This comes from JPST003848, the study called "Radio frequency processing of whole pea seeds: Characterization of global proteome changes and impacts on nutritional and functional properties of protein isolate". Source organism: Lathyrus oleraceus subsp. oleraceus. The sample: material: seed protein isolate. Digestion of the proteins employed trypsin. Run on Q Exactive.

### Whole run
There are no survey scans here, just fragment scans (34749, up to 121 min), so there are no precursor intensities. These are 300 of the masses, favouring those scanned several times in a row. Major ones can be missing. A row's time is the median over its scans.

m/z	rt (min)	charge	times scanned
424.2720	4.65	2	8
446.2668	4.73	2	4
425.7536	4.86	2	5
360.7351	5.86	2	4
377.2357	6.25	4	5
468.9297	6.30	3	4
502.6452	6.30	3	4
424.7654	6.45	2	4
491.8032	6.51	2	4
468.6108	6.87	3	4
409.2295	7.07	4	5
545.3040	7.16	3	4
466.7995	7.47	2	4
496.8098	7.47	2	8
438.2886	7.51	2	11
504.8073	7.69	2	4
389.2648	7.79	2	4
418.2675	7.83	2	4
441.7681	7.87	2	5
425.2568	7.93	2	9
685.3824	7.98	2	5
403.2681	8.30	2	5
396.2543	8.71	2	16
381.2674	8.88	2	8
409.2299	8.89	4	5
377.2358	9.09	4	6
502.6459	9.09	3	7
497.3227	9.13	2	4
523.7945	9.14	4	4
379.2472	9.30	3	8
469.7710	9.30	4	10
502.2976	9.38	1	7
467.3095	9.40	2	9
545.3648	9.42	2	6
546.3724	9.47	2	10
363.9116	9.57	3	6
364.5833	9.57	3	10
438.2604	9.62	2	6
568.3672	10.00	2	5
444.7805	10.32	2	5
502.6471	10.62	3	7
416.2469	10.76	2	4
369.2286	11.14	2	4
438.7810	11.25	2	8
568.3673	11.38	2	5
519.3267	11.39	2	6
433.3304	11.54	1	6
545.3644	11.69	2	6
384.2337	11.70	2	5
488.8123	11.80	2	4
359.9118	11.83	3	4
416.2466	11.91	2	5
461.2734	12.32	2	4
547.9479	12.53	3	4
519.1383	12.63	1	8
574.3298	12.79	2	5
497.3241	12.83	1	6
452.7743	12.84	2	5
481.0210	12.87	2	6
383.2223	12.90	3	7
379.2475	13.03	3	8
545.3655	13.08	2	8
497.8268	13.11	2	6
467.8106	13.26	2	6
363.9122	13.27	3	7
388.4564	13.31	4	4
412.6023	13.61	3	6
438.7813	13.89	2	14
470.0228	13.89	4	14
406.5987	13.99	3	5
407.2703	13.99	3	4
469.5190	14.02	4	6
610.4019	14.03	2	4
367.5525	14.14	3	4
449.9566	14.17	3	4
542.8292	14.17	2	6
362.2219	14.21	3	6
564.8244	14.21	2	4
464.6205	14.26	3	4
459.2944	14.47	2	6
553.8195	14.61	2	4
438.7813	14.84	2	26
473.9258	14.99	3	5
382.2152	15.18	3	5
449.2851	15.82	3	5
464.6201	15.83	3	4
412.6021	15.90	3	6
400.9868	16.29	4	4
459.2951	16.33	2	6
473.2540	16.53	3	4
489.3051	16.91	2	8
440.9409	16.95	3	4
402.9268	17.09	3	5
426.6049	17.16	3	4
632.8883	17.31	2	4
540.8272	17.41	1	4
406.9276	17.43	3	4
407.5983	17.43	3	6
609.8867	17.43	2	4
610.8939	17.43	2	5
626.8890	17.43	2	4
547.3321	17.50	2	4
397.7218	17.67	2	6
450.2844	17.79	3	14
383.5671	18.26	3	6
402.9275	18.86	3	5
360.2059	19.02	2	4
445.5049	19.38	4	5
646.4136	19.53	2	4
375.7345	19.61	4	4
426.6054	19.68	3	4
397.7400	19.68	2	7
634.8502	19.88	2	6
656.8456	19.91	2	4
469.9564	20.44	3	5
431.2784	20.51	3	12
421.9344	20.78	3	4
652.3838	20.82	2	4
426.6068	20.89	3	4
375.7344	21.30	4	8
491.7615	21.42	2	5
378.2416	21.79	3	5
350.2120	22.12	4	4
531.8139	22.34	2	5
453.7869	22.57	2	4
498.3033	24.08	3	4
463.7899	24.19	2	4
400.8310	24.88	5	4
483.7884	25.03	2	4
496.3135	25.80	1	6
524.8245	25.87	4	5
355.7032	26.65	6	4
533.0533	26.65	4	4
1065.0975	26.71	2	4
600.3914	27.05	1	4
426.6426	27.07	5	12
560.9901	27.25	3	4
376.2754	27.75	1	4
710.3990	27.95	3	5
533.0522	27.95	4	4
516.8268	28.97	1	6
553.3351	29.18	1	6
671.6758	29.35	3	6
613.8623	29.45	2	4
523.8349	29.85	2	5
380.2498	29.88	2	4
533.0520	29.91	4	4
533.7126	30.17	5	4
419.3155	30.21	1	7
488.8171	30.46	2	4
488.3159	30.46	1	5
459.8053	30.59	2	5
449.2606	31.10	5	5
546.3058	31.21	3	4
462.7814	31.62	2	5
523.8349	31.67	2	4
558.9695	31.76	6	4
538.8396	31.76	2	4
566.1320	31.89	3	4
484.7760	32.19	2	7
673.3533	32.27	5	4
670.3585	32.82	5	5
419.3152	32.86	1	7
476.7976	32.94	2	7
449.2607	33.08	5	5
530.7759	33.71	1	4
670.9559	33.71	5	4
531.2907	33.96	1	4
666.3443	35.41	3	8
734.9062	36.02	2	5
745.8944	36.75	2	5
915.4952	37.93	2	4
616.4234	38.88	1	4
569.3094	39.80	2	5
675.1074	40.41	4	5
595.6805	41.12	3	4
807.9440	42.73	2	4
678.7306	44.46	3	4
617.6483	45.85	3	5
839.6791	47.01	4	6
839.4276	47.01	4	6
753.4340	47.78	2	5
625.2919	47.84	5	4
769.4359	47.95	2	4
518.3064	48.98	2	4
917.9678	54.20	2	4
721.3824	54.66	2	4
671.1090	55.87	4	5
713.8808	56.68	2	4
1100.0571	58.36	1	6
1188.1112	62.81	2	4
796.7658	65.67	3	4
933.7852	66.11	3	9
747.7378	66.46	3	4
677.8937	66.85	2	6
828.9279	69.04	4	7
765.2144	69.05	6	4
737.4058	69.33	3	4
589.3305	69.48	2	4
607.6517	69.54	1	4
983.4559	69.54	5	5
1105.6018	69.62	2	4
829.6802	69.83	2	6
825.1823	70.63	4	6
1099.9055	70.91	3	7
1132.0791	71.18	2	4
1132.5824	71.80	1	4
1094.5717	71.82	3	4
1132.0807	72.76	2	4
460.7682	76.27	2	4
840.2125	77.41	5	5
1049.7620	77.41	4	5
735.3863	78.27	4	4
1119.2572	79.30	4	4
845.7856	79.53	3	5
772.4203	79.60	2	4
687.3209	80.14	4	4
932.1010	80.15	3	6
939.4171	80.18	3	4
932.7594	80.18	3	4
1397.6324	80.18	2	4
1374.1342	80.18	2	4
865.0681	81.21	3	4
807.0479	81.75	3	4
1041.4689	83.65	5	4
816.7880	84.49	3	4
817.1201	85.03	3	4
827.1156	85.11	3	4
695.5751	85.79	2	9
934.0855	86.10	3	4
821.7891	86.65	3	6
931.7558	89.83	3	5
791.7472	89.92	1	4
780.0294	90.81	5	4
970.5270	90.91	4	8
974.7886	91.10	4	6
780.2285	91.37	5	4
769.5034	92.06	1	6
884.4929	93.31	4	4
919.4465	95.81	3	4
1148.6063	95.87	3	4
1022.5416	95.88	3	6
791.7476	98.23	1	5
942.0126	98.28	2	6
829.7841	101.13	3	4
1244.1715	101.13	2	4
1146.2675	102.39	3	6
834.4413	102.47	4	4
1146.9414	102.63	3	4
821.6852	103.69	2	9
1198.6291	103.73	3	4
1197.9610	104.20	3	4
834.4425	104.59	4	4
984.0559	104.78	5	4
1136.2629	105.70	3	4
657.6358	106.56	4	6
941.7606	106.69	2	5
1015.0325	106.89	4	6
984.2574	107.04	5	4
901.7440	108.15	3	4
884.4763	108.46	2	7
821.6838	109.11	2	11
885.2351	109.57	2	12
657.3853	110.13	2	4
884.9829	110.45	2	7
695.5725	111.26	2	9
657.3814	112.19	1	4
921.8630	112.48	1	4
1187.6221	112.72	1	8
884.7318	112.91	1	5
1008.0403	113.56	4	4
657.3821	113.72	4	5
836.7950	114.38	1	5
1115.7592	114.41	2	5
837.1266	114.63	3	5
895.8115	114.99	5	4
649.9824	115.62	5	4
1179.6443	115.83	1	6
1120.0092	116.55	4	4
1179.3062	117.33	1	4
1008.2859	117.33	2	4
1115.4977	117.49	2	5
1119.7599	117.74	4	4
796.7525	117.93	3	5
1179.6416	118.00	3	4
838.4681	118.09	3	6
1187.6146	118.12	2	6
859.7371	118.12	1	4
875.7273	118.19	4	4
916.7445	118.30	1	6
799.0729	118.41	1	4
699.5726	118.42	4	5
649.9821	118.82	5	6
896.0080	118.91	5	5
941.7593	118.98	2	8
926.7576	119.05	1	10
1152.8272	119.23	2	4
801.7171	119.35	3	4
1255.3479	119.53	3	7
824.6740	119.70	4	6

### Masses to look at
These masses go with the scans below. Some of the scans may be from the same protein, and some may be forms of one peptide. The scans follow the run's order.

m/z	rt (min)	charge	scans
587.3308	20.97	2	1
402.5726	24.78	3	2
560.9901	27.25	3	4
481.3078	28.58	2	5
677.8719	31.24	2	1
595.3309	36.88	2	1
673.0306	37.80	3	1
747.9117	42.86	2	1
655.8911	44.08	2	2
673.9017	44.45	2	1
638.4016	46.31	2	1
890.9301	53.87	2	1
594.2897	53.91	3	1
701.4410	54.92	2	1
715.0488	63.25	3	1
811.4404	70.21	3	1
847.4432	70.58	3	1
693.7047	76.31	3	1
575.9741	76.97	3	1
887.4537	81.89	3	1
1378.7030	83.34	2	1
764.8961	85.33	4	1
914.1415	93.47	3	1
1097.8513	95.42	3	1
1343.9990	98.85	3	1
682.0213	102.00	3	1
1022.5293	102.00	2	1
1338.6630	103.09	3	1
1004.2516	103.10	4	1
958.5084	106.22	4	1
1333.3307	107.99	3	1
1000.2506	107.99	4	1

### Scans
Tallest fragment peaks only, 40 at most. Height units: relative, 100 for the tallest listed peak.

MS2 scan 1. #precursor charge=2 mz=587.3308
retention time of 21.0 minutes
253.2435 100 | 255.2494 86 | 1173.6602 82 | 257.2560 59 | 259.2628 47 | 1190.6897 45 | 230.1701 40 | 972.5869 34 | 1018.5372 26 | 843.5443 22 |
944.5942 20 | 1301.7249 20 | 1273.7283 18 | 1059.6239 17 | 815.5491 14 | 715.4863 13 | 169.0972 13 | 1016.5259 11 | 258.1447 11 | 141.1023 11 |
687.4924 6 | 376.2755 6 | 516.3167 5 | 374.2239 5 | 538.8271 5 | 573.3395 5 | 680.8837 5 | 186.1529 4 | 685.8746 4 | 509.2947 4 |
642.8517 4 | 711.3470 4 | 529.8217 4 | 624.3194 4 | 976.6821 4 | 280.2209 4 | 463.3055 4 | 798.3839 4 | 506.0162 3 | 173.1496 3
Assignment: [TMT6plex]-GSYSSSK[TMT6plex]
Conf.: very likely
Source protein: Beta-galactosidase (KIW84_076119, A0A9D4VVH3)
Peaks accounted for: 230.1701 [cleaved tag], 374.2239 [b2], 376.2755 [y1], 463.3055 [y2], 509.2947 [a3], 624.3194 [b4], 711.3470 [b5], 798.3839 [b6]

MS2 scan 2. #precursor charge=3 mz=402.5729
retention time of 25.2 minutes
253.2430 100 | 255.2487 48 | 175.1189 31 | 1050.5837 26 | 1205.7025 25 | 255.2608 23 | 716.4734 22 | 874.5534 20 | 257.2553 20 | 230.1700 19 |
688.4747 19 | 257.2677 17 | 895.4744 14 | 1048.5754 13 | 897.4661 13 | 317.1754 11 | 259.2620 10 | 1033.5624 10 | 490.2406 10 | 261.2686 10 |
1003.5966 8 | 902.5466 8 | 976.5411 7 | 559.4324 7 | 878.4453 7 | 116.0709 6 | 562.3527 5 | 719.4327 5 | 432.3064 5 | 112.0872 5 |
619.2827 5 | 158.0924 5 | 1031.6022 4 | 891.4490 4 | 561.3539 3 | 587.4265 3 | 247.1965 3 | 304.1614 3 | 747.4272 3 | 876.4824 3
Assignment: [TMT6plex]-K[TMT6plex]EGSNGR
Conf.: long shot
Source protein: Protein kinase domain-containing protein (KIW84_045899, A0A9D4XQ00), if the peptide is right
Peaks accounted for: 112.0872 [imm(R-NH3)], 158.0924 [y1-NH3], 175.1189 [y1], 230.1700 [cleaved tag], 490.2406 [y5], 559.4324 [a1], 587.4265 [b1], 619.2827 [y6], 688.4747 [a2], 716.4734 [b2], 1003.5966 [a6], 1031.6022 [b6], 1205.7025 [parent]

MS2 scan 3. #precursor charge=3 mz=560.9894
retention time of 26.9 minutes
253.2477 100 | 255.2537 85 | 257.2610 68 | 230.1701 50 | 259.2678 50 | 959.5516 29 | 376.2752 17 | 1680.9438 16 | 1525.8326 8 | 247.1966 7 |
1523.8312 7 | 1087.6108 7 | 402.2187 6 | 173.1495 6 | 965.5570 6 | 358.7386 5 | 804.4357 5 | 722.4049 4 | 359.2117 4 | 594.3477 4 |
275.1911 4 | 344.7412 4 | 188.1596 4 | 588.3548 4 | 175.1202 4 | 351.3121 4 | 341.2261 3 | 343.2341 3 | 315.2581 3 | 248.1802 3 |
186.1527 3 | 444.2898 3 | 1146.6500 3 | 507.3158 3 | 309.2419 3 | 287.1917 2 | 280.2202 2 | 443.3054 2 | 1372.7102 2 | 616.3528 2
Assignment: [TMT6plex]-K[TMT6plex]EAGDQSMK[TMT6plex]
Conf.: very likely
Source protein: 14-3-3 domain-containing protein (KIW84_057614, A0A9D4X6D3)
Peaks accounted for: 230.1701 [cleaved tag], 358.7386 [b2++], 376.2752 [y1], 507.3158 [y2], 594.3477 [y3], 722.4049 [y4], 959.5516 [b5], 1087.6108 [b6], 1680.9438 [parent]

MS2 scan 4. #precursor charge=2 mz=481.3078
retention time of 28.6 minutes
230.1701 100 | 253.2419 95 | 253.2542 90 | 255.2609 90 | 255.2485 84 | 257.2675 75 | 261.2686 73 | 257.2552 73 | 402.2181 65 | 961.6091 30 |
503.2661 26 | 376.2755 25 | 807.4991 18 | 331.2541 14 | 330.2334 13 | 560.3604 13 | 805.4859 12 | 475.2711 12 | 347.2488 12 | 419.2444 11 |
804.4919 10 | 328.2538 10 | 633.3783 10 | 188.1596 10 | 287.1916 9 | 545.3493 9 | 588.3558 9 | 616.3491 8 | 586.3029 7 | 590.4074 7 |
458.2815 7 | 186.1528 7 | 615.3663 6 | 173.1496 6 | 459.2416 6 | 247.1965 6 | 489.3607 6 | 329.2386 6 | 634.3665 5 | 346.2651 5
Assignment: unidentified

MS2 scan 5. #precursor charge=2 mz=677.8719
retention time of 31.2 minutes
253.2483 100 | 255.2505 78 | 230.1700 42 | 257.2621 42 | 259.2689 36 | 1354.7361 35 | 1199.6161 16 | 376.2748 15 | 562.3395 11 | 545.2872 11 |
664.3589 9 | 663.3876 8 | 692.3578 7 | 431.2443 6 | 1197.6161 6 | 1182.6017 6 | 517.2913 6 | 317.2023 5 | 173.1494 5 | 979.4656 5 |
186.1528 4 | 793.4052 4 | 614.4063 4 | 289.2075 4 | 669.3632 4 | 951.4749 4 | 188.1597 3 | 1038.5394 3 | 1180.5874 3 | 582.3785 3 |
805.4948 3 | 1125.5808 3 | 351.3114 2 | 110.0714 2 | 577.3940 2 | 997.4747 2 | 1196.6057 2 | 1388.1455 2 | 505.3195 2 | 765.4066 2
Assignment: [TMT6plex]-SNNFTGEK[TMT6plex]
Conf.: near certain
Source protein: Eukaryotic translation initiation factor 3 subunit H (KIW84_035680, A0A9D4Y4D3)
Peaks accounted for: 230.1700 [cleaved tag], 289.2075 [a1], 317.2023 [b1], 376.2748 [y1], 431.2443 [b2], 505.3195 [y2], 517.2913 [a3], 545.2872 [b3], 562.3395 [y3], 663.3876 [y4], 664.3589 [a4], 669.3632 [parent-NH3++], 692.3578 [b4], 765.4066 [a5], 793.4052 [b5], 951.4749 [a7], 979.4656 [b7], 1038.5394 [y7], 1354.7361 [parent]

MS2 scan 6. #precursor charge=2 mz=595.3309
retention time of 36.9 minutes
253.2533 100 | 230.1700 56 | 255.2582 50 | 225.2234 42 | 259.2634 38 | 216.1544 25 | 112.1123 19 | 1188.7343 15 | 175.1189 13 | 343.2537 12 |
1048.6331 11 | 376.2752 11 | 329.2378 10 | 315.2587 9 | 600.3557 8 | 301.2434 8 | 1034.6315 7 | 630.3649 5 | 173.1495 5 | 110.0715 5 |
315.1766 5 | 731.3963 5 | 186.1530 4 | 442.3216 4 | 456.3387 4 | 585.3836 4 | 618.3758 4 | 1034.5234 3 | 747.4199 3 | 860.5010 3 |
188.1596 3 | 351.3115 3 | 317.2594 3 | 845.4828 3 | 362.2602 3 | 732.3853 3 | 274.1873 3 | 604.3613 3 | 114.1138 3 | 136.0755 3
Assignment: [TMT6plex]-VEAAMVNAR
Conf.: very likely
Source protein: NADH dehydrogenase [ubiquinone] iron-sulfur protein 1, mitochondrial (KIW84_053522, A0A9D4WSZ6)
Peaks accounted for: 175.1189 [y1], 230.1700 [cleaved tag], 301.2434 [a1], 329.2378 [b1], 600.3557 [b4], 731.3963 [b5], 732.3853 [y7]

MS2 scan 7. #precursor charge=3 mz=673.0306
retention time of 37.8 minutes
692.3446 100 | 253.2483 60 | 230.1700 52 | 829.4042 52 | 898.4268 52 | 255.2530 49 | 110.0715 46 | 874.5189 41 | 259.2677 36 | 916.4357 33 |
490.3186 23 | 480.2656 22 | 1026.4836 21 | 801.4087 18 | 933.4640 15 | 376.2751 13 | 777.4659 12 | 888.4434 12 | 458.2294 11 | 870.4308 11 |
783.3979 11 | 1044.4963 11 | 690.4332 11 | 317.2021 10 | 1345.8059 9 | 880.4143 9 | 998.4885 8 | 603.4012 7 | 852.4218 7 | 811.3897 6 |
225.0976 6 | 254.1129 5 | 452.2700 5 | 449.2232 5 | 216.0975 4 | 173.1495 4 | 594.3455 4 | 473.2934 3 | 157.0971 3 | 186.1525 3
Assignment: [TMT6plex]-SYPDHSQVPSSINK[TMT6plex]
Conf.: near certain
Source protein: Uncharacterized protein (KIW84_071048, A0A9D4VJ70)
Peaks accounted for: 110.0715 [imm(H)], 216.0975 [int. SQ], 225.0976 [int. HS], 230.1700 [cleaved tag], 317.2021 [b1], 376.2751 [y1], 452.2700 [a2], 473.2934 [y2-NH3], 480.2656 [b2], 490.3186 [y2], 603.4012 [y3], 690.4332 [y4], 692.3446 [b4], 777.4659 [y5], 801.4087 [a5], 811.3897 [b5-H2O], 829.4042 [b5], 874.5189 [y6], 888.4434 [a6], 898.4268 [b6-H2O], 916.4357 [b6], 1026.4836 [b7-H2O], 1044.4963 [b7]

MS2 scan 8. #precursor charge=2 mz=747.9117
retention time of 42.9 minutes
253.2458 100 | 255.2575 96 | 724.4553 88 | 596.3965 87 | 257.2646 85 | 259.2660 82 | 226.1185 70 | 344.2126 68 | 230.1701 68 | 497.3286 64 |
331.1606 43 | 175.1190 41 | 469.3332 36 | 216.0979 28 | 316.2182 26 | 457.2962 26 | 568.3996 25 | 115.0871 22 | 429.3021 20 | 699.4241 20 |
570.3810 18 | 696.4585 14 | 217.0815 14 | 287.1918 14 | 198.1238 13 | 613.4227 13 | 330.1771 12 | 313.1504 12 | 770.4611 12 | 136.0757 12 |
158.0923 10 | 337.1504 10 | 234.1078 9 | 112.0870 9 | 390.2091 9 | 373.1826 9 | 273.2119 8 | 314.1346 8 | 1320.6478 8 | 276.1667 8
Assignment: unidentified

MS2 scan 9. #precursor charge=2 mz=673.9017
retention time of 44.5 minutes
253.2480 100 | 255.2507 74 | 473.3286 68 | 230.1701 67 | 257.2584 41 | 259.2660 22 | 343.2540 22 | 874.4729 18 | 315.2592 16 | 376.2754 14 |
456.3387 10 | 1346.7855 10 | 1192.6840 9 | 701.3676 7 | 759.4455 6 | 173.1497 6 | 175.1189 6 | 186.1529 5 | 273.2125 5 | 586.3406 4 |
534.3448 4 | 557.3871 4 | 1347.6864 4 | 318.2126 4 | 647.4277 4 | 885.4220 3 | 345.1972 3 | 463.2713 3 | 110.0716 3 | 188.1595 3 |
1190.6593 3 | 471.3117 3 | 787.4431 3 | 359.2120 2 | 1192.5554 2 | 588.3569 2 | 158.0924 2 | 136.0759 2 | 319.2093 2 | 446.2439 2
Assignment: [TMT6plex]-ILTSDDPK[TMT6plex]
Conf.: near certain
Source protein: Glucose-1-phosphate adenylyltransferase (agpl1, Q43819)
Peaks accounted for: 230.1701 [cleaved tag], 315.2592 [a1], 343.2540 [b1], 376.2754 [y1], 456.3387 [b2], 473.3286 [y2], 557.3871 [b3], 588.3569 [y3], 759.4455 [b5], 874.4729 [b6], 1346.7855 [parent]

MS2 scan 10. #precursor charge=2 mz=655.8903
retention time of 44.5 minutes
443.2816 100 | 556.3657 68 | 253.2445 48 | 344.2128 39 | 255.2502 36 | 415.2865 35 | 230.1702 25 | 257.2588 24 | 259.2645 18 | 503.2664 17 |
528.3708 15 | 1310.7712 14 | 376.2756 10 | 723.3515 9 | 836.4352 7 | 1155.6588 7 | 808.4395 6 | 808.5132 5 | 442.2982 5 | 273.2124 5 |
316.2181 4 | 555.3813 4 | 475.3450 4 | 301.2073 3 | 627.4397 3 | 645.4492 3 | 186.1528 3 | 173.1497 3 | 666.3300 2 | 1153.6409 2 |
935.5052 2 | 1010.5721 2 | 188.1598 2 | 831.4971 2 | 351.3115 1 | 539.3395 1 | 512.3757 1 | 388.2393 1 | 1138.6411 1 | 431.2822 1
Assignment: [TMT6plex]-ASDYGLVK[TMT6plex]
Conf.: very likely
Source protein: Glucose-1-phosphate adenylyltransferase (agpl1, Q43819)
Peaks accounted for: 230.1702 [cleaved tag], 273.2124 [a1], 301.2073 [b1], 376.2756 [y1], 388.2393 [b2], 475.3450 [y2], 503.2664 [b3], 627.4397 [y4-H2O], 645.4492 [y4], 666.3300 [b4], 723.3515 [b5], 808.4395 [a6], 808.5132 [y5], 836.4352 [b6], 935.5052 [b7], 1010.5721 [y7], 1310.7712 [parent]

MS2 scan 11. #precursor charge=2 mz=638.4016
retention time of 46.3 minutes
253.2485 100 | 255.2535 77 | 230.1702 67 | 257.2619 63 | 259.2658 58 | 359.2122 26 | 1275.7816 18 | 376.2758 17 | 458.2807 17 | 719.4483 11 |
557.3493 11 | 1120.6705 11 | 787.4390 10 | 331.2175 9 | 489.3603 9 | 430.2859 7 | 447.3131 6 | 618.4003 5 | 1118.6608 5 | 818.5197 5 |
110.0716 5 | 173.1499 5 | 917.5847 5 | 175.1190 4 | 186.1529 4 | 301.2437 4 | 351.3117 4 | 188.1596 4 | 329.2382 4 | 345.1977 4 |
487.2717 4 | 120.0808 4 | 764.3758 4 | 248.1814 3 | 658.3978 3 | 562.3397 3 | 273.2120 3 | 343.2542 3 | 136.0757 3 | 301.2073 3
Assignment: [TMT6plex]-EVVTELK[TMT6plex]
Conf.: near certain
Source protein: 5-methyltetrahydropteroyltriglutamate--homocysteine S-methyltransferase (KIW84_053235, A0A9D4WS68)
Peaks accounted for: 230.1702 [cleaved tag], 331.2175 [a1], 359.2122 [b1], 376.2758 [y1], 430.2859 [a2], 458.2807 [b2], 489.3603 [y2], 557.3493 [b3], 618.4003 [y3], 658.3978 [b4], 719.4483 [y4], 787.4390 [b5], 818.5197 [y5], 917.5847 [y6]

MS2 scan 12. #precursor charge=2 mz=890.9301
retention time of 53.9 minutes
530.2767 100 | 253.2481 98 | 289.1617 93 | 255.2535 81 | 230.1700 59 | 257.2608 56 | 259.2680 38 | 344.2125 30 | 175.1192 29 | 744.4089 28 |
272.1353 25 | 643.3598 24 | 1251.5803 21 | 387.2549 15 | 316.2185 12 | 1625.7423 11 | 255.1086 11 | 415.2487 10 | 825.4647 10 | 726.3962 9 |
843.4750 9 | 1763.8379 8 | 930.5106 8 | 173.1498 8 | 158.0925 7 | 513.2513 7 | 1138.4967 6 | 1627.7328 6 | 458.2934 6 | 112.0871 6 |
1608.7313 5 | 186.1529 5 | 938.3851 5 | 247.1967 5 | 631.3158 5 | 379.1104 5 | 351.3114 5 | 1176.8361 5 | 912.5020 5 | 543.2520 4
Assignment: [+229.1629]-NADITVSC[+45.9877]AAVGDNR
Conf.: very likely
Source protein: Glucose-1-phosphate adenylyltransferase (agpl1, Q43819)
Peaks accounted for: 112.0871 [imm(R-NH3)], 158.0925 [y1-NH3], 175.1192 [y1], 230.1700 [cleaved tag], 272.1353 [y2-NH3], 289.1617 [y2], 316.2185 [a1], 344.2125 [b1], 379.1104 [int. SC[+45.9877]AA], 387.2549 [a2], 415.2487 [b2], 513.2513 [b3-NH3], 530.2767 [b3], 543.2520 [y5-NH3], 631.3158 [y6], 643.3598 [b4], 726.3962 [b5-H2O], 744.4089 [b5], 825.4647 [b6-H2O], 843.4750 [b6], 912.5020 [b7-H2O], 930.5106 [b7], 938.3851 [y9], 1138.4967 [y11], 1251.5803 [y12]

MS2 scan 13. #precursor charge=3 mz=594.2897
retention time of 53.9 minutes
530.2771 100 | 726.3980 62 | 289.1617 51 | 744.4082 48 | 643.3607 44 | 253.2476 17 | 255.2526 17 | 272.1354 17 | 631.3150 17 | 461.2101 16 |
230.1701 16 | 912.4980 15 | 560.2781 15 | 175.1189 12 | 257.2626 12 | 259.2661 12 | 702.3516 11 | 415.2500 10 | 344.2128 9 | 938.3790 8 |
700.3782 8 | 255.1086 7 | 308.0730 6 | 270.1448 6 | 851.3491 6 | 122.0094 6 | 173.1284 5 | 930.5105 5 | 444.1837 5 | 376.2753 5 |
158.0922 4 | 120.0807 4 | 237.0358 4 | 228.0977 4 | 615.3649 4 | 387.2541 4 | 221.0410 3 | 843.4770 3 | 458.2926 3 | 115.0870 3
Same neutral mass as scan 12, at another charge and at about the same time. Recurring here: scan 12's b4, b5, b6, b7, y1, y2, y6 and y9.
Assignment: [+229.1629]-NADITVSC[+45.9877]AAVGDNR
Conf.: very likely
Source protein: Glucose-1-phosphate adenylyltransferase (agpl1, Q43819)
Peaks accounted for: 158.0922 [y1-NH3], 175.1189 [y1], 221.0410 [int. C[+45.9877]A], 230.1701 [cleaved tag], 237.0358 [int. SC[+45.9877]], 272.1354 [y2-NH3], 289.1617 [y2], 308.0730 [int. SC[+45.9877]A], 344.2128 [b1], 387.2541 [a2], 415.2500 [b2], 444.1837 [y4-NH3], 461.2101 [y4], 530.2771 [b3], 560.2781 [y5], 615.3649 [a4], 631.3150 [y6], 643.3607 [b4], 702.3516 [y7], 726.3980 [b5-H2O], 744.4082 [b5], 843.4770 [b6], 851.3491 [y8], 912.4980 [b7-H2O], 930.5105 [b7], 938.3790 [y9]

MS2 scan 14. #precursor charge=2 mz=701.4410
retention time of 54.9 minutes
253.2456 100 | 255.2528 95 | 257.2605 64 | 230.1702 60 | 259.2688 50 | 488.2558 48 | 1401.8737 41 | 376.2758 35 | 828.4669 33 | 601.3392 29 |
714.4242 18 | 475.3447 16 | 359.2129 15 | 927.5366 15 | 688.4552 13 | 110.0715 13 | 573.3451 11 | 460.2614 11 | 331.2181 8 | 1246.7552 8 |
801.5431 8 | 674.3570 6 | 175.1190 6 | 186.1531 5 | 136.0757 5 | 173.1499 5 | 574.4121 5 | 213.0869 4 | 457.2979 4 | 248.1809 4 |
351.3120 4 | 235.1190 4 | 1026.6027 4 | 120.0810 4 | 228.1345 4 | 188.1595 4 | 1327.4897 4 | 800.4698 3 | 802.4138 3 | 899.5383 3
Assignment: [TMT6plex]-EEIINVVK[TMT6plex]
Conf.: near certain
Source protein: 5-methyltetrahydropteroyltriglutamate--homocysteine S-methyltransferase (KIW84_053235, A0A9D4WS68)
Peaks accounted for: 230.1702 [cleaved tag], 331.2181 [a1], 359.2129 [b1], 376.2758 [y1], 460.2614 [a2], 475.3447 [y2], 488.2558 [b2], 573.3451 [a3], 574.4121 [y3], 601.3392 [b3], 688.4552 [y4], 714.4242 [b4], 800.4698 [a5], 801.5431 [y5], 828.4669 [b5], 899.5383 [a6], 927.5366 [b6], 1026.6027 [b7], 1401.8737 [parent]

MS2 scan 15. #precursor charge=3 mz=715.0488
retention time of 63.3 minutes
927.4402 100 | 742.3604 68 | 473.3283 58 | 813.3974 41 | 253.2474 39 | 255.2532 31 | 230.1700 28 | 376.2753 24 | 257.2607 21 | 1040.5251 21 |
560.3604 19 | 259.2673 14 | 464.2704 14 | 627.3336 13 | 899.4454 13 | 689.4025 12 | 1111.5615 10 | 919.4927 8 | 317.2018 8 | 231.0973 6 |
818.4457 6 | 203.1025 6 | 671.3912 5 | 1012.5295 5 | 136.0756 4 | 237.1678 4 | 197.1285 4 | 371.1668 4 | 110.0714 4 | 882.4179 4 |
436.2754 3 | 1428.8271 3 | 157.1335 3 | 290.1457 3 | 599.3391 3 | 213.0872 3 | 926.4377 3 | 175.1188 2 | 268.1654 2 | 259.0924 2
Assignment: [TMT6plex]-SFYDANLALTEESPK[TMT6plex]
Conf.: near certain
Source protein: Glucose-1-phosphate adenylyltransferase (agpl1, Q43819)
Peaks accounted for: 136.0756 [imm(Y)], 203.1025 [int. TE-CO], 213.0872 [int. TE-H2O], 230.1700 [cleaved tag], 231.0973 [int. TE], 237.1678 [y2++], 259.0924 [int. EE], 317.2018 [b1], 376.2753 [y1], 436.2754 [a2], 464.2704 [b2], 473.3283 [y2], 560.3604 [y3], 599.3391 [a3], 627.3336 [b3], 671.3912 [y4-H2O], 689.4025 [y4], 742.3604 [b4], 813.3974 [b5], 818.4457 [y5], 899.4454 [a6], 919.4927 [y6], 927.4402 [b6], 1012.5295 [a7], 1040.5251 [b7], 1111.5615 [b8]

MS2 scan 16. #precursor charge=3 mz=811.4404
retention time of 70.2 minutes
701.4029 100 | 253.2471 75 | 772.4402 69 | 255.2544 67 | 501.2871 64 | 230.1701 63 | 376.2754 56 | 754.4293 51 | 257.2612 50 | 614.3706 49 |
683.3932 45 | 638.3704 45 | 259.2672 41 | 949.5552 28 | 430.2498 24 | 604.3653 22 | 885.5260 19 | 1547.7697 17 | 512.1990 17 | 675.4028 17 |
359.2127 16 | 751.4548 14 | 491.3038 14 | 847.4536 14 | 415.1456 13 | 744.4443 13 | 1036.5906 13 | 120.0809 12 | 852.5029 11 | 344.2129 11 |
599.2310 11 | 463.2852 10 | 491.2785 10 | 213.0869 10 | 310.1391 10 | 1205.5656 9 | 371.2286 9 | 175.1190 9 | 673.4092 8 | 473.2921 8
Assignment: [TMT6plex]-EAALSAIPPDSDSPTIFDK[TMT6plex]
Conf.: near certain
Source protein: Histidine triad nucleotide-binding protein 1 (KIW84_012263, A0A9D5GW15)
Peaks accounted for: 120.0809 [imm(F)], 213.0869 [int. PD], 230.1701 [cleaved tag], 310.1391 [int. PPD], 359.2127 [b1], 376.2754 [y1], 415.1456 [int. PDSD], 430.2498 [b2], 473.2921 [a3], 491.3038 [y2], 501.2871 [b3], 512.1990 [int. PPDSD], 599.2310 [int. PPDSDS], 614.3706 [b4], 638.3704 [y3], 673.4092 [a5], 683.3932 [b5-H2O], 701.4029 [b5], 744.4443 [a6], 751.4548 [y4], 754.4293 [b6-H2O], 772.4402 [b6], 852.5029 [y5], 885.5260 [b7], 949.5552 [y6], 1036.5906 [y7], 1547.7697 [y12]

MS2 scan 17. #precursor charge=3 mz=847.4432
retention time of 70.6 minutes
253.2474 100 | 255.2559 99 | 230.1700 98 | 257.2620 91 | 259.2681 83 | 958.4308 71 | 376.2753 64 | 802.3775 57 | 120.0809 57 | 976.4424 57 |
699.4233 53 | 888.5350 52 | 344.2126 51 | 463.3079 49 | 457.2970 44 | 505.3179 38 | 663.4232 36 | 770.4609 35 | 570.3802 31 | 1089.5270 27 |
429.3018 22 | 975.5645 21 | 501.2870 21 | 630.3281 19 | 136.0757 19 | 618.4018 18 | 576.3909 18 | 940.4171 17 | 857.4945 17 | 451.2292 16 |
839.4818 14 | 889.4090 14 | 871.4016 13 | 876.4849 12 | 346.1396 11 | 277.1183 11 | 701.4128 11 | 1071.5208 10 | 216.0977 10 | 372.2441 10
Assignment: [TMT6plex]-AAEEGDSSIFESLSPQSLSK[TMT6plex]
Conf.: near certain
Source protein: 26S proteasome non-ATPase regulatory subunit 10 (KIW84_023754, A0A9D4YF07)
Peaks accounted for: 120.0809 [imm(F)], 230.1700 [cleaved tag], 372.2441 [b2], 376.2753 [y1], 463.3079 [y2], 501.2870 [b3], 576.3909 [y3], 630.3281 [b4], 663.4232 [y4], 802.3775 [b6], 871.4016 [b7-H2O], 888.5350 [y6], 889.4090 [b7], 958.4308 [b8-H2O], 975.5645 [y7], 976.4424 [b8], 1071.5208 [b9-H2O], 1089.5270 [b9]

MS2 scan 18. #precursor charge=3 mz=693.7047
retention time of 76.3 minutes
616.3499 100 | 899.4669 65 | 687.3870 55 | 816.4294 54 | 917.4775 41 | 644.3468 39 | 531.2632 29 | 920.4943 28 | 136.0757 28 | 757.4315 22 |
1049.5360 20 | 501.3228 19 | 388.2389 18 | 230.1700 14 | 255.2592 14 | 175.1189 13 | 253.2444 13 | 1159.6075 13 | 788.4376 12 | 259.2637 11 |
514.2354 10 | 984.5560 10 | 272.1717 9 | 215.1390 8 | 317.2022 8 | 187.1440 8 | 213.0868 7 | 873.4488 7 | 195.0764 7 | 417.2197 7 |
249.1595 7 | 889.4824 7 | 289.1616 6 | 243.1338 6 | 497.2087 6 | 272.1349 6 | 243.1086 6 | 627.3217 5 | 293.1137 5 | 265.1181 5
Assignment: [TMT6plex]-SALDAETLEYLINQNR
Conf.: near certain
Source protein: cytokinin dehydrogenase (KIW84_050497, A0A9D5ACI4)
Peaks accounted for: 136.0757 [imm(Y)], 175.1189 [y1], 187.1440 [int. TL-CO], 215.1390 [int. TL], 230.1700 [cleaved tag], 243.1086 [int. NQ], 243.1338 [int. LE], 265.1181 [int. EY-CO], 272.1349 [y2-NH3], 289.1616 [y2], 293.1137 [int. EY], 317.2022 [b1], 388.2389 [b2], 417.2197 [y3], 501.3228 [b3], 514.2354 [y4-NH3], 531.2632 [y4], 616.3499 [b4], 627.3217 [y5-NH3], 644.3468 [y5], 687.3870 [b5], 757.4315 [y6], 788.4376 [a6], 816.4294 [b6], 889.4824 [a7], 899.4669 [b7-H2O], 917.4775 [b7], 920.4943 [y7], 1049.5360 [y8], 1159.6075 [b9]

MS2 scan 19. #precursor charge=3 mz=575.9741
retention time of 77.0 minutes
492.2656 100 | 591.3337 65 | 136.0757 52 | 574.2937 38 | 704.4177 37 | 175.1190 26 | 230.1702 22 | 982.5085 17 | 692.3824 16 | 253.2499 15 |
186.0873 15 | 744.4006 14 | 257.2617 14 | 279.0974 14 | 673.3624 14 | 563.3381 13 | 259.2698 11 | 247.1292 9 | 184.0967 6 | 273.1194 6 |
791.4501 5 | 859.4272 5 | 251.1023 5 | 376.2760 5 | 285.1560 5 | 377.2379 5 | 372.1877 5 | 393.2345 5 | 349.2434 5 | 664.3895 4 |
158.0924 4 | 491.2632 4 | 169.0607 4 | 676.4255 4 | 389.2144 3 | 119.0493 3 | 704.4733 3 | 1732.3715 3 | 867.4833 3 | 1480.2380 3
Assignment: [TMT6plex]-FDVIYDAVGQVDR
Conf.: near certain
Source protein: Enoyl reductase (ER) domain-containing protein (KIW84_012628, A0A9D5BI80)
Peaks accounted for: 136.0757 [imm(Y)], 158.0924 [y1-NH3], 175.1190 [y1], 186.0873 [int. GQ], 230.1702 [cleaved tag], 251.1023 [int. YD-CO], 273.1194 [y2-NH3], 279.0974 [int. YD], 285.1560 [int. VGQ], 349.2434 [a1], 372.1877 [y3-NH3], 377.2379 [b1], 389.2144 [y3], 492.2656 [b2], 563.3381 [a3], 574.2937 [y5], 591.3337 [b3], 673.3624 [y6], 676.4255 [a4], 704.4177 [b4], 744.4006 [y7], 859.4272 [y8], 867.4833 [b5], 982.5085 [b6]

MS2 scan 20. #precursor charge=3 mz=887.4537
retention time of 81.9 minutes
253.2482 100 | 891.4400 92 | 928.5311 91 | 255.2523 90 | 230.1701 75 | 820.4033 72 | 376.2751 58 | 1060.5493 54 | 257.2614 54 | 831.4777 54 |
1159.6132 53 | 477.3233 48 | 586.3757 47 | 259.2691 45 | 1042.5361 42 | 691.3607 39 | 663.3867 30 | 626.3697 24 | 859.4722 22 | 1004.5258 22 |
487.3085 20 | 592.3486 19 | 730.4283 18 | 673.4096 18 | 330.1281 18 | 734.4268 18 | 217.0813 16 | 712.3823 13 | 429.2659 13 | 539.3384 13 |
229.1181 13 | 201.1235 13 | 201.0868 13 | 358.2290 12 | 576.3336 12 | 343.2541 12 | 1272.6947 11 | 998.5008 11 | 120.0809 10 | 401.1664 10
Assignment: [TMT6plex]-QAFDEAISELDTLNEESYK[TMT6plex]
Conf.: near certain
Source protein: 14-3-3 domain-containing protein (KIW84_057614, A0A9D4X6D3)
Peaks accounted for: 120.0809 [imm(F)], 230.1701 [cleaved tag], 358.2290 [b1], 376.2751 [y1], 429.2659 [b2], 539.3384 [y2], 576.3336 [b3], 626.3697 [y3], 691.3607 [b4], 820.4033 [b5], 891.4400 [b6], 998.5008 [y6], 1004.5258 [b7]

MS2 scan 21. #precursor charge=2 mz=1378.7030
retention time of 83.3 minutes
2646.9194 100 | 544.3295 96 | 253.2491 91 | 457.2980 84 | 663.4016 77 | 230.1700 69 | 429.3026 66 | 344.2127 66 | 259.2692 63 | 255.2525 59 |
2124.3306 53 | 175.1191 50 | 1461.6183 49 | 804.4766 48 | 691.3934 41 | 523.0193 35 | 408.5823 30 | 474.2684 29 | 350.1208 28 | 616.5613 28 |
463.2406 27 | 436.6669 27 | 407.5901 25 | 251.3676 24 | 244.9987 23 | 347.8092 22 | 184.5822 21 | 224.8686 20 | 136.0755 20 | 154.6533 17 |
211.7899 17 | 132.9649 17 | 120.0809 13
Assignment: [TMT6plex]-NLSFIEAASVPLAM[Oxidation]ETAYEGLER
Conf.: very likely
Source protein: Enoyl reductase (ER) domain-containing protein (KIW84_012628, A0A9D5BI80)
Peaks accounted for: 120.0809 [imm(F)], 136.0755 [imm(Y)], 175.1191 [y1], 230.1700 [cleaved tag], 344.2127 [b1], 429.3026 [a2], 457.2980 [b2], 474.2684 [y4], 544.3295 [b3], 663.4016 [a4], 691.3934 [b4], 804.4766 [b5]

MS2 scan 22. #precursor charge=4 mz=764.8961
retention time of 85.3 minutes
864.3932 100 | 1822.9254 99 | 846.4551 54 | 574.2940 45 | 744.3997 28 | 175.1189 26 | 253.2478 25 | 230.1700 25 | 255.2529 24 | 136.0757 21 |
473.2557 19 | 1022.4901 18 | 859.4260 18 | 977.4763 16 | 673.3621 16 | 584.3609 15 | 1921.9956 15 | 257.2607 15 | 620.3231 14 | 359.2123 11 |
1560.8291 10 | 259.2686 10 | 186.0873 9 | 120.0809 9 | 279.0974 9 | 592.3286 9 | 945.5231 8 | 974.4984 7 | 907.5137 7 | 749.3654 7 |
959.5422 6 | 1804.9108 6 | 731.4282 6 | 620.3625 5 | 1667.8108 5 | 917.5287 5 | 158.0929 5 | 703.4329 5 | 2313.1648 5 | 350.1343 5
Relative to scan 19, this peptide measures about 1330.65 Da heavier. Shared peaks include scan 19's y1, y5, y6, y7 and y8. Moved by the same mass: that scan's b2 to 1822.9254 (b11 here), b3 to 1921.9956 (b12 here), b6 to 2313.1648 (b15 here).
Assignment: [TMT6plex]-ENFEDLPEK[TMT6plex]FDVIYDAVGQVDR
Conf.: near certain
Source protein: Enoyl reductase (ER) domain-containing protein (KIW84_012628, A0A9D5BI80)
Peaks accounted for: 120.0809 [imm(F)], 136.0757 [imm(Y)], 158.0929 [y1-NH3], 175.1189 [y1], 186.0873 [int. GQ], 230.1700 [cleaved tag], 279.0974 [int. YD], 350.1343 [int. YDA], 359.2123 [b1], 473.2557 [b2], 574.2940 [y5], 584.3609 [int. PEK[TMT6plex]], 592.3286 [a3], 620.3231 [b3], 620.3625 [int. K[TMT6plex]FD], 673.3621 [y6], 731.4282 [int. PEK[TMT6plex]F], 744.3997 [y7], 749.3654 [b4], 846.4551 [int. PEK[TMT6plex]FD], 859.4260 [y8], 864.3932 [b5], 945.5231 [int. PEK[TMT6plex]FDV], 977.4763 [b6], 1022.4901 [y9], 1560.8291 [b9], 1804.9108 [b11-H2O], 1822.9254 [b11], 1921.9956 [b12], 2313.1648 [b15]

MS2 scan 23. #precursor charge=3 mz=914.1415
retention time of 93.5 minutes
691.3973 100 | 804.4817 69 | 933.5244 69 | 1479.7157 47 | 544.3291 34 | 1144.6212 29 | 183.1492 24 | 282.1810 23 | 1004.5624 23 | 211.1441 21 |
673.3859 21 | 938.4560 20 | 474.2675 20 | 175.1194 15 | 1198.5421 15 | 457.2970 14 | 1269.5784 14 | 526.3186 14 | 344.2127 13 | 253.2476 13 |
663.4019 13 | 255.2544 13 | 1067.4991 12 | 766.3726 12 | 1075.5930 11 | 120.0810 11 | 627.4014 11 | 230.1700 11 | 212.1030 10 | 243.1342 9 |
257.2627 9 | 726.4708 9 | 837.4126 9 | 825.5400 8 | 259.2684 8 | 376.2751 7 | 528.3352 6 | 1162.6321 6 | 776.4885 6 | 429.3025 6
Relative to scan 21, the neutral mass is about 15.99 Da lighter. Shared peaks include that scan's b1, b2, b3, b4, b5, y1 and y4.
Assignment: [TMT6plex]-NLSFIEAASVPLAMETAYEGLER
Conf.: near certain
Source protein: Enoyl reductase (ER) domain-containing protein (KIW84_012628, A0A9D5BI80)
Peaks accounted for: 120.0810 [imm(F)], 175.1194 [y1], 183.1492 [int. PL-CO], 211.1441 [int. PL], 230.1700 [cleaved tag], 243.1342 [int. IE], 282.1810 [int. PLA], 344.2127 [b1], 429.3025 [a2], 457.2970 [b2], 474.2675 [y4], 526.3186 [b3-H2O], 544.3291 [b3], 663.4019 [a4], 673.3859 [b4-H2O], 691.3973 [b4], 766.3726 [y6], 776.4885 [a5], 804.4817 [b5], 837.4126 [y7], 933.5244 [b6], 938.4560 [y8], 1004.5624 [b7], 1067.4991 [y9], 1075.5930 [b8], 1144.6212 [b9-H2O], 1162.6321 [b9], 1198.5421 [y10], 1269.5784 [y11], 1479.7157 [y13]

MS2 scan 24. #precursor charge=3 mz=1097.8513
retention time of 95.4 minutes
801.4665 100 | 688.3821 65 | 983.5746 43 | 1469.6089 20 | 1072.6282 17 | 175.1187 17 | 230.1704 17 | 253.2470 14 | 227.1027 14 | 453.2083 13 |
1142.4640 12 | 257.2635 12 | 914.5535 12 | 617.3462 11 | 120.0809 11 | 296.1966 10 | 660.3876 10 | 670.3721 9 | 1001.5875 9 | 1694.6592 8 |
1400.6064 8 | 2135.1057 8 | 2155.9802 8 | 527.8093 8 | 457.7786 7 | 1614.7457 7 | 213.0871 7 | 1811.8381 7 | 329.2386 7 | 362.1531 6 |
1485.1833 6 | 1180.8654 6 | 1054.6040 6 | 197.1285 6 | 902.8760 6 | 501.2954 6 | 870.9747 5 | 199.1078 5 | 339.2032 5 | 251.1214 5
Assignment: [+229.1629]-VSNSALISAFMTELEPETPVTQC[+45.9877]DYDR
Conf.: very likely
Source protein: Eukaryotic translation initiation factor 3 subunit H (KIW84_035680, A0A9D4Y4D3)
Peaks accounted for: 120.0809 [imm(F)], 175.1187 [y1], 197.1285 [int. PV], 199.1078 [int. TP], 227.1027 [int. EP], 230.1704 [cleaved tag], 329.2386 [b1], 453.2083 [y3], 617.3462 [b4], 660.3876 [a5], 670.3721 [b5-H2O], 688.3821 [b5], 801.4665 [b6], 914.5535 [b7], 983.5746 [b8-H2O], 1001.5875 [b8], 1054.6040 [b9-H2O], 1072.6282 [b9], 1142.4640 [y9], 1469.6089 [y12]

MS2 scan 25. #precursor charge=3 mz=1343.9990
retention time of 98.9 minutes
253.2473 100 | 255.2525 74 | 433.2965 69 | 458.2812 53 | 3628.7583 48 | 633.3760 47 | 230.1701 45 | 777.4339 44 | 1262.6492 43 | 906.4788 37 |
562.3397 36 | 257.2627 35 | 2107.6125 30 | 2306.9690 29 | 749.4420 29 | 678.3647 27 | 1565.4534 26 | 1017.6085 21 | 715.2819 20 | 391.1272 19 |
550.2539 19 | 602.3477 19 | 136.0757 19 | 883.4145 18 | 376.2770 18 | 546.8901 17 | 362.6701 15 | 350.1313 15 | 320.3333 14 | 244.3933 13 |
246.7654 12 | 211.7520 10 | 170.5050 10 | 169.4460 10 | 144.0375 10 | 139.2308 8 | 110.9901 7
Assignment: [TMT6plex]-LDYGVELQDTVM[Oxidation]M[Oxidation]GADYYQTESEIASLLAEGK[TMT6plex]
Conf.: very likely
Source protein: Glucose-1-phosphate adenylyltransferase (agpl1, Q43819)
Peaks accounted for: 136.0757 [imm(Y)], 230.1701 [cleaved tag], 376.2770 [y1], 391.1272 [int. M[Oxidation]GAD], 433.2965 [y2], 458.2812 [b2], 562.3397 [y3], 633.3760 [y4], 678.3647 [b4], 749.4420 [a5], 777.4339 [b5], 906.4788 [b6], 1017.6085 [y8], 1262.6492 [b9]

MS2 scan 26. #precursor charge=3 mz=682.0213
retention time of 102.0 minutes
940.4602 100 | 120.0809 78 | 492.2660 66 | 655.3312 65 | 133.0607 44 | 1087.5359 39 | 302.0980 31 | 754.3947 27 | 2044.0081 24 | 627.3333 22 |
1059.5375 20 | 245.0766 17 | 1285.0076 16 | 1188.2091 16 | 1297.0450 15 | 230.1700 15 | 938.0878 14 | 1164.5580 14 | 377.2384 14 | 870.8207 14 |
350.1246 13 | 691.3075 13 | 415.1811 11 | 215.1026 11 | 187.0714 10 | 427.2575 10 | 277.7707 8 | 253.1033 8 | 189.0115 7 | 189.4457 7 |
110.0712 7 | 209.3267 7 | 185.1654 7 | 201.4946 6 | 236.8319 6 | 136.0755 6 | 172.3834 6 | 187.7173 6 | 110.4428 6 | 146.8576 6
Assignment: [TMT6plex]-FDYVEGFVIVDEGLVN
Conf.: very likely
Source protein: cytokinin dehydrogenase (KIW84_050497, A0A9D5ACI4)
Peaks accounted for: 120.0809 [imm(F)], 133.0607 [y1], 136.0755 [imm(Y)], 187.0714 [int. EG], 215.1026 [y2-NH3], 230.1700 [cleaved tag], 245.0766 [int. DE], 302.0980 [int. DEG], 377.2384 [b1], 415.1811 [int. DEGL], 427.2575 [int. VIVD], 492.2660 [b2], 627.3333 [a3], 655.3312 [b3], 754.3947 [b4], 940.4602 [b6], 1059.5375 [a7], 1087.5359 [b7]

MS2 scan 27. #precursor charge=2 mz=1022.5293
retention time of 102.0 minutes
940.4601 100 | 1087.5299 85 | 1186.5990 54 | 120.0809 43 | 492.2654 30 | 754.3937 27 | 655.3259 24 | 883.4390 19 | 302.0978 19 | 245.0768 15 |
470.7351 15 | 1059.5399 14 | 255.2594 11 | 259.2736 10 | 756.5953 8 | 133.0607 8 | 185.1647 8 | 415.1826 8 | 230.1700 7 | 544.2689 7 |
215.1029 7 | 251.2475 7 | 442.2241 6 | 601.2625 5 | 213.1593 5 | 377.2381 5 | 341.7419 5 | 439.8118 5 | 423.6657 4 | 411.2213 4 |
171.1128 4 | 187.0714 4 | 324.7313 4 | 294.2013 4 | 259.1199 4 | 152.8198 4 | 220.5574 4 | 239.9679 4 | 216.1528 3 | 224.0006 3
The same neutral mass as scan 26, in a different charge state and at about the same time. The peaks in common include scan 26's b1, b2, b3, b4, b6, b7 and y1.
Assignment: [TMT6plex]-FDYVEGFVIVDEGLVN
Conf.: near certain
Source protein: cytokinin dehydrogenase (KIW84_050497, A0A9D5ACI4)
Peaks accounted for: 120.0809 [imm(F)], 133.0607 [y1], 171.1128 [int. GL], 185.1647 [int. VI-CO], 187.0714 [int. EG], 213.1593 [int. VI], 215.1029 [y2-NH3], 230.1700 [cleaved tag], 245.0768 [int. DE], 302.0978 [int. DEG], 377.2381 [b1], 415.1826 [int. DEGL], 492.2654 [b2], 655.3259 [b3], 754.3937 [b4], 883.4390 [b5], 940.4601 [b6], 1059.5399 [a7], 1087.5299 [b7], 1186.5990 [b8]

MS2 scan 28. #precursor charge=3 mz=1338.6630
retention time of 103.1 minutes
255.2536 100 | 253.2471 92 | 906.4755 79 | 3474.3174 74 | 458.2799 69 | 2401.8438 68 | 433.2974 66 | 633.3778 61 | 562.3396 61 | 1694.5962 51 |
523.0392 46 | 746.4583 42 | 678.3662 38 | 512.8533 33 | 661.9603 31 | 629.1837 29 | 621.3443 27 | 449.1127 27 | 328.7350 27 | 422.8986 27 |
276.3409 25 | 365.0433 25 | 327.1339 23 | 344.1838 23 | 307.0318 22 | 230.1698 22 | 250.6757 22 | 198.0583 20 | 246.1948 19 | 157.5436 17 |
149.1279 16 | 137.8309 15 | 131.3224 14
Assignment: [TMT6plex]-LDYGVELQDTVM[Oxidation]MGADYYQTESEIASLLAEGK[TMT6plex]
Conf.: toss-up
Also possible: [TMT6plex]-LDYGVELQDTVMM[Oxidation]GADYYQTESEIASLLAEGK[TMT6plex] (toss-up)
Source protein: Glucose-1-phosphate adenylyltransferase (agpl1, Q43819)
Peaks accounted for (best match): 230.1698 [cleaved tag], 433.2974 [y2], 458.2799 [b2], 562.3396 [y3], 621.3443 [b3], 633.3778 [y4], 678.3662 [b4], 746.4583 [y5], 906.4755 [b6]

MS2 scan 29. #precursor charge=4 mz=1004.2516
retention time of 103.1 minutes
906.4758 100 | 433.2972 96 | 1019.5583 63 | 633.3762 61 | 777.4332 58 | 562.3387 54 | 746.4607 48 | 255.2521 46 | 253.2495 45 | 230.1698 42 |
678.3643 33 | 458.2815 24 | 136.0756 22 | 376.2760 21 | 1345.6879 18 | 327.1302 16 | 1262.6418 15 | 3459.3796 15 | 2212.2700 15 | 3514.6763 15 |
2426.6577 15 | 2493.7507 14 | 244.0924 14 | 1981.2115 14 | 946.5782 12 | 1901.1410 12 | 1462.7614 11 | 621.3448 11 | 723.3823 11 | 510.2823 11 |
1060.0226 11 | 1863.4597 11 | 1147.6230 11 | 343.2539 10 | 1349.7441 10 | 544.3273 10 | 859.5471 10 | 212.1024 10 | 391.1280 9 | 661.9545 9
Compared with scan 25, this peptide measures about 16.00 Da lighter. Shared peaks include scan 25's b4, b5, b6, b9, y1, y2, y3 and y4.
Assignment: [TMT6plex]-LDYGVELQDTVMM[Oxidation]GADYYQTESEIASLLAEGK[TMT6plex]
Conf.: toss-up
Also possible: [TMT6plex]-LDYGVELQDTVM[Oxidation]MGADYYQTESEIASLLAEGK[TMT6plex] (toss-up)
Source protein: Glucose-1-phosphate adenylyltransferase (agpl1, Q43819)
Peaks accounted for (best match): 136.0756 [imm(Y)], 230.1698 [cleaved tag], 244.0924 [int. QD], 343.2539 [b1], 376.2760 [y1], 391.1280 [int. M[Oxidation]GAD], 433.2972 [y2], 458.2815 [b2], 544.3273 [y3-H2O], 562.3387 [y3], 621.3448 [b3], 633.3762 [y4], 678.3643 [b4], 746.4607 [y5], 777.4332 [b5], 859.5471 [y6], 906.4758 [b6], 946.5782 [y7], 1019.5583 [b7], 1147.6230 [b8], 1262.6418 [b9], 1345.6879 [b10-H2O], 1462.7614 [b11]

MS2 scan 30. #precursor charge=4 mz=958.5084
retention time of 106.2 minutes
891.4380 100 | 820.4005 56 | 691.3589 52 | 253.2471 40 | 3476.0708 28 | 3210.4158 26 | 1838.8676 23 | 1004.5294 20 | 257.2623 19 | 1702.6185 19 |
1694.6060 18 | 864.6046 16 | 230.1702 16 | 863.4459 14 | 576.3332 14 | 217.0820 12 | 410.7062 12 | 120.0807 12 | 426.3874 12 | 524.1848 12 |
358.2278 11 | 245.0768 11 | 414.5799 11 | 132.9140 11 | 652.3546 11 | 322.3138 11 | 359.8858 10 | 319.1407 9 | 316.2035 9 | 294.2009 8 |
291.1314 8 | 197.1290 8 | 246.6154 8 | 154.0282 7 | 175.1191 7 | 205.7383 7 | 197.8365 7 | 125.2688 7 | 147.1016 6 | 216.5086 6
Against scan 20, the neutral mass is about 1170.67 Da heavier. Shared peaks include scan 20's b1, b3, b4, b5, b6 and b7.
Assignment: [TMT6plex]-QAFDEAISELDTLNEESYK[TMT6plex]DSTLIMQLLR
Conf.: very likely
Source protein: 14-3-3 domain-containing protein (KIW84_057614, A0A9D4X6D3)
Peaks accounted for: 120.0807 [imm(F)], 175.1191 [y1], 230.1702 [cleaved tag], 358.2278 [b1], 576.3332 [b3], 691.3589 [b4], 820.4005 [b5], 863.4459 [a6], 891.4380 [b6], 1004.5294 [b7]

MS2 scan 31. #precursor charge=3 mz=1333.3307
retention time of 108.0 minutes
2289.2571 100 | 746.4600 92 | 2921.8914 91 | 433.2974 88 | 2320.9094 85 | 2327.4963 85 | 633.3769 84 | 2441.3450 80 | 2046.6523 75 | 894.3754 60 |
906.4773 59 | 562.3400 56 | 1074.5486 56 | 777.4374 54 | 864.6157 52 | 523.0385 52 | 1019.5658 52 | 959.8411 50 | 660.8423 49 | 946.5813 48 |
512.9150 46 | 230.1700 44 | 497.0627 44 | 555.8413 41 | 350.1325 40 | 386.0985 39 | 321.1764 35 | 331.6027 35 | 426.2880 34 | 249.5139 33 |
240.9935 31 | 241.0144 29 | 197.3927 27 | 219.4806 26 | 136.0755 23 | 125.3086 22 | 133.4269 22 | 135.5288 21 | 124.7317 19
Relative to scan 25, the neutral mass is about 32.00 Da lighter. Shared peaks include that scan's b5, b6, y2, y3 and y4.
Assignment: [TMT6plex]-LDYGVELQDTVMMGADYYQTESEIASLLAEGK[TMT6plex]
Conf.: very likely
Source protein: Glucose-1-phosphate adenylyltransferase (agpl1, Q43819)
Peaks accounted for: 136.0755 [imm(Y)], 230.1700 [cleaved tag], 350.1325 [int. ADY], 433.2974 [y2], 562.3400 [y3], 633.3769 [y4], 746.4600 [y5], 777.4374 [b5], 906.4773 [b6], 946.5813 [y7], 1019.5658 [b7]

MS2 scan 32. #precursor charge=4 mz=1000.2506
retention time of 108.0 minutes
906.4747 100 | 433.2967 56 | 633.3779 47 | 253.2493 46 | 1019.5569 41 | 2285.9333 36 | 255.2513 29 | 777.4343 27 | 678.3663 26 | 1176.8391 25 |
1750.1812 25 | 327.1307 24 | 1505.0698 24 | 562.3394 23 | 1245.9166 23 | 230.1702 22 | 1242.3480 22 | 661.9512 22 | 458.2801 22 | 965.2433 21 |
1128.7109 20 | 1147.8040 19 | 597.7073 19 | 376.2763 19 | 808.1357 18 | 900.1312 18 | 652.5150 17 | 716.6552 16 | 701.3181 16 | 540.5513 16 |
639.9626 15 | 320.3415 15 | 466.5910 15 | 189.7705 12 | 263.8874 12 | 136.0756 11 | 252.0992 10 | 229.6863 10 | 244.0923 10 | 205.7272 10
The same neutral mass as scan 31, at another charge and at about the same time. Recurring here: that scan's b5, b6, b7, y2, y3 and y4.
Assignment: [TMT6plex]-LDYGVELQDTVMMGADYYQTESEIASLLAEGK[TMT6plex]
Conf.: very likely
Source protein: Glucose-1-phosphate adenylyltransferase (agpl1, Q43819)
Peaks accounted for: 136.0756 [imm(Y)], 230.1702 [cleaved tag], 244.0923 [int. GAD], 376.2763 [y1], 433.2967 [y2], 458.2801 [b2], 562.3394 [y3], 633.3779 [y4], 678.3663 [b4], 777.4343 [b5], 906.4747 [b6], 1019.5569 [b7]

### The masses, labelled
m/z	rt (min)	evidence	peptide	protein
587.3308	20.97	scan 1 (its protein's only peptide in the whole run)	[TMT6plex]-GSYSSSK[TMT6plex]	Beta-galactosidase (A0A9D4VVH3) (rests on one peptide)
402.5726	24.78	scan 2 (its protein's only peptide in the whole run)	[TMT6plex]-K[TMT6plex]EGSNGR (only a guess)	Protein kinase domain-containing protein (A0A9D4XQ00), if the peptide is right (rests on one peptide)
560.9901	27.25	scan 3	[TMT6plex]-K[TMT6plex]EAGDQSMK[TMT6plex]	14-3-3 domain-containing protein (A0A9D4X6D3)
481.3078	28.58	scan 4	unassigned	-
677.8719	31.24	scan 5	[TMT6plex]-SNNFTGEK[TMT6plex]	Eukaryotic translation initiation factor 3 subunit H (A0A9D4Y4D3)
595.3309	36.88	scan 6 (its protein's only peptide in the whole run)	[TMT6plex]-VEAAMVNAR	NADH dehydrogenase [ubiquinone] iron-sulfur protein 1, mitochondrial (A0A9D4WSZ6) (rests on one peptide)
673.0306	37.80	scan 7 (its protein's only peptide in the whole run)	[TMT6plex]-SYPDHSQVPSSINK[TMT6plex]	Uncharacterized protein (A0A9D4VJ70) (rests on one peptide)
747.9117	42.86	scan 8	unassigned	-
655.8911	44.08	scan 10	[TMT6plex]-ASDYGLVK[TMT6plex]	agpl1
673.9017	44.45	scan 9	[TMT6plex]-ILTSDDPK[TMT6plex]	agpl1
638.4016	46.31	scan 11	[TMT6plex]-EVVTELK[TMT6plex]	5-methyltetrahydropteroyltriglutamate--homocysteine S-methyltransferase (A0A9D4WS68)
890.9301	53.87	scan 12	[+229.1629]-NADITVSC[+45.9877]AAVGDNR	agpl1
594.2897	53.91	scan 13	[+229.1629]-NADITVSC[+45.9877]AAVGDNR	agpl1
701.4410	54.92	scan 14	[TMT6plex]-EEIINVVK[TMT6plex]	5-methyltetrahydropteroyltriglutamate--homocysteine S-methyltransferase (A0A9D4WS68)
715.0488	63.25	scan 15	[TMT6plex]-SFYDANLALTEESPK[TMT6plex]	agpl1
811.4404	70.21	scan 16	[TMT6plex]-EAALSAIPPDSDSPTIFDK[TMT6plex]	Histidine triad nucleotide-binding protein 1 (A0A9D5GW15)
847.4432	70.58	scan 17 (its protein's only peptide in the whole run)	[TMT6plex]-AAEEGDSSIFESLSPQSLSK[TMT6plex]	26S proteasome non-ATPase regulatory subunit 10 (A0A9D4YF07) (rests on one peptide)
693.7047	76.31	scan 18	[TMT6plex]-SALDAETLEYLINQNR	cytokinin dehydrogenase (A0A9D5ACI4)
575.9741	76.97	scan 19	[TMT6plex]-FDVIYDAVGQVDR	Enoyl reductase (ER) domain-containing protein (A0A9D5BI80)
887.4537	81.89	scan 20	[TMT6plex]-QAFDEAISELDTLNEESYK[TMT6plex]	14-3-3 domain-containing protein (A0A9D4X6D3)
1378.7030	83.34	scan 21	[TMT6plex]-NLSFIEAASVPLAM[Oxidation]ETAYEGLER	Enoyl reductase (ER) domain-containing protein (A0A9D5BI80)
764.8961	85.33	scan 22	[TMT6plex]-ENFEDLPEK[TMT6plex]FDVIYDAVGQVDR	Enoyl reductase (ER) domain-containing protein (A0A9D5BI80)
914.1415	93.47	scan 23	[TMT6plex]-NLSFIEAASVPLAMETAYEGLER	Enoyl reductase (ER) domain-containing protein (A0A9D5BI80)
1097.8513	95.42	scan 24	[+229.1629]-VSNSALISAFMTELEPETPVTQC[+45.9877]DYDR	Eukaryotic translation initiation factor 3 subunit H (A0A9D4Y4D3)
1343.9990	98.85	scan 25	[TMT6plex]-LDYGVELQDTVM[Oxidation]M[Oxidation]GADYYQTESEIASLLAEGK[TMT6plex]	agpl1
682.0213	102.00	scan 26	[TMT6plex]-FDYVEGFVIVDEGLVN	cytokinin dehydrogenase (A0A9D5ACI4)
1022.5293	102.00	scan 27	[TMT6plex]-FDYVEGFVIVDEGLVN	cytokinin dehydrogenase (A0A9D5ACI4)
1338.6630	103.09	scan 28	[TMT6plex]-LDYGVELQDTVM[Oxidation]MGADYYQTESEIASLLAEGK[TMT6plex] (site uncertain)	agpl1
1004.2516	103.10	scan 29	[TMT6plex]-LDYGVELQDTVMM[Oxidation]GADYYQTESEIASLLAEGK[TMT6plex] (site uncertain)	agpl1
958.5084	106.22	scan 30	[TMT6plex]-QAFDEAISELDTLNEESYK[TMT6plex]DSTLIMQLLR	14-3-3 domain-containing protein (A0A9D4X6D3)
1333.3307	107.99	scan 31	[TMT6plex]-LDYGVELQDTVMMGADYYQTESEIASLLAEGK[TMT6plex]	agpl1
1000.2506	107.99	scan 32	[TMT6plex]-LDYGVELQDTVMMGADYYQTESEIASLLAEGK[TMT6plex]	agpl1

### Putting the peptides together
- Scans 3, 20 and 30: 3 peptides of 14-3-3 domain-containing protein (KIW84_057614, A0A9D4X6D3). These scans cover residues 145-153 and 200-228 of its 261 residues.
- Scans 5 and 24: 2 peptides of Eukaryotic translation initiation factor 3 subunit H (KIW84_035680, A0A9D4Y4D3). These scans cover residues 189-196 and 215-241 of its 362 residues.
- Scans 9, 10, 12, 13, 15, 25, 28, 29, 31 and 32: 5 peptides of Glucose-1-phosphate adenylyltransferase (agpl1, Q43819). These scans cover residues 51-58, 224-246, 346-360 and 414-445 of its 510 residues.
- Scans 11 and 14: 2 peptides of 5-methyltetrahydropteroyltriglutamate--homocysteine S-methyltransferase (KIW84_053235, A0A9D4WS68). These scans cover residues 236-242 and 515-522 of its 811 residues.
- Scans 18, 26 and 27: 2 peptides of cytokinin dehydrogenase (KIW84_050497, A0A9D5ACI4). These scans cover residues 276-291 and 446-461 of its 531 residues.
- Scans 19, 21, 22 and 23: 3 peptides of Enoyl reductase (ER) domain-containing protein (KIW84_012628, A0A9D5BI80). These scans cover residues 141-163 and 224-245 of its 328 residues.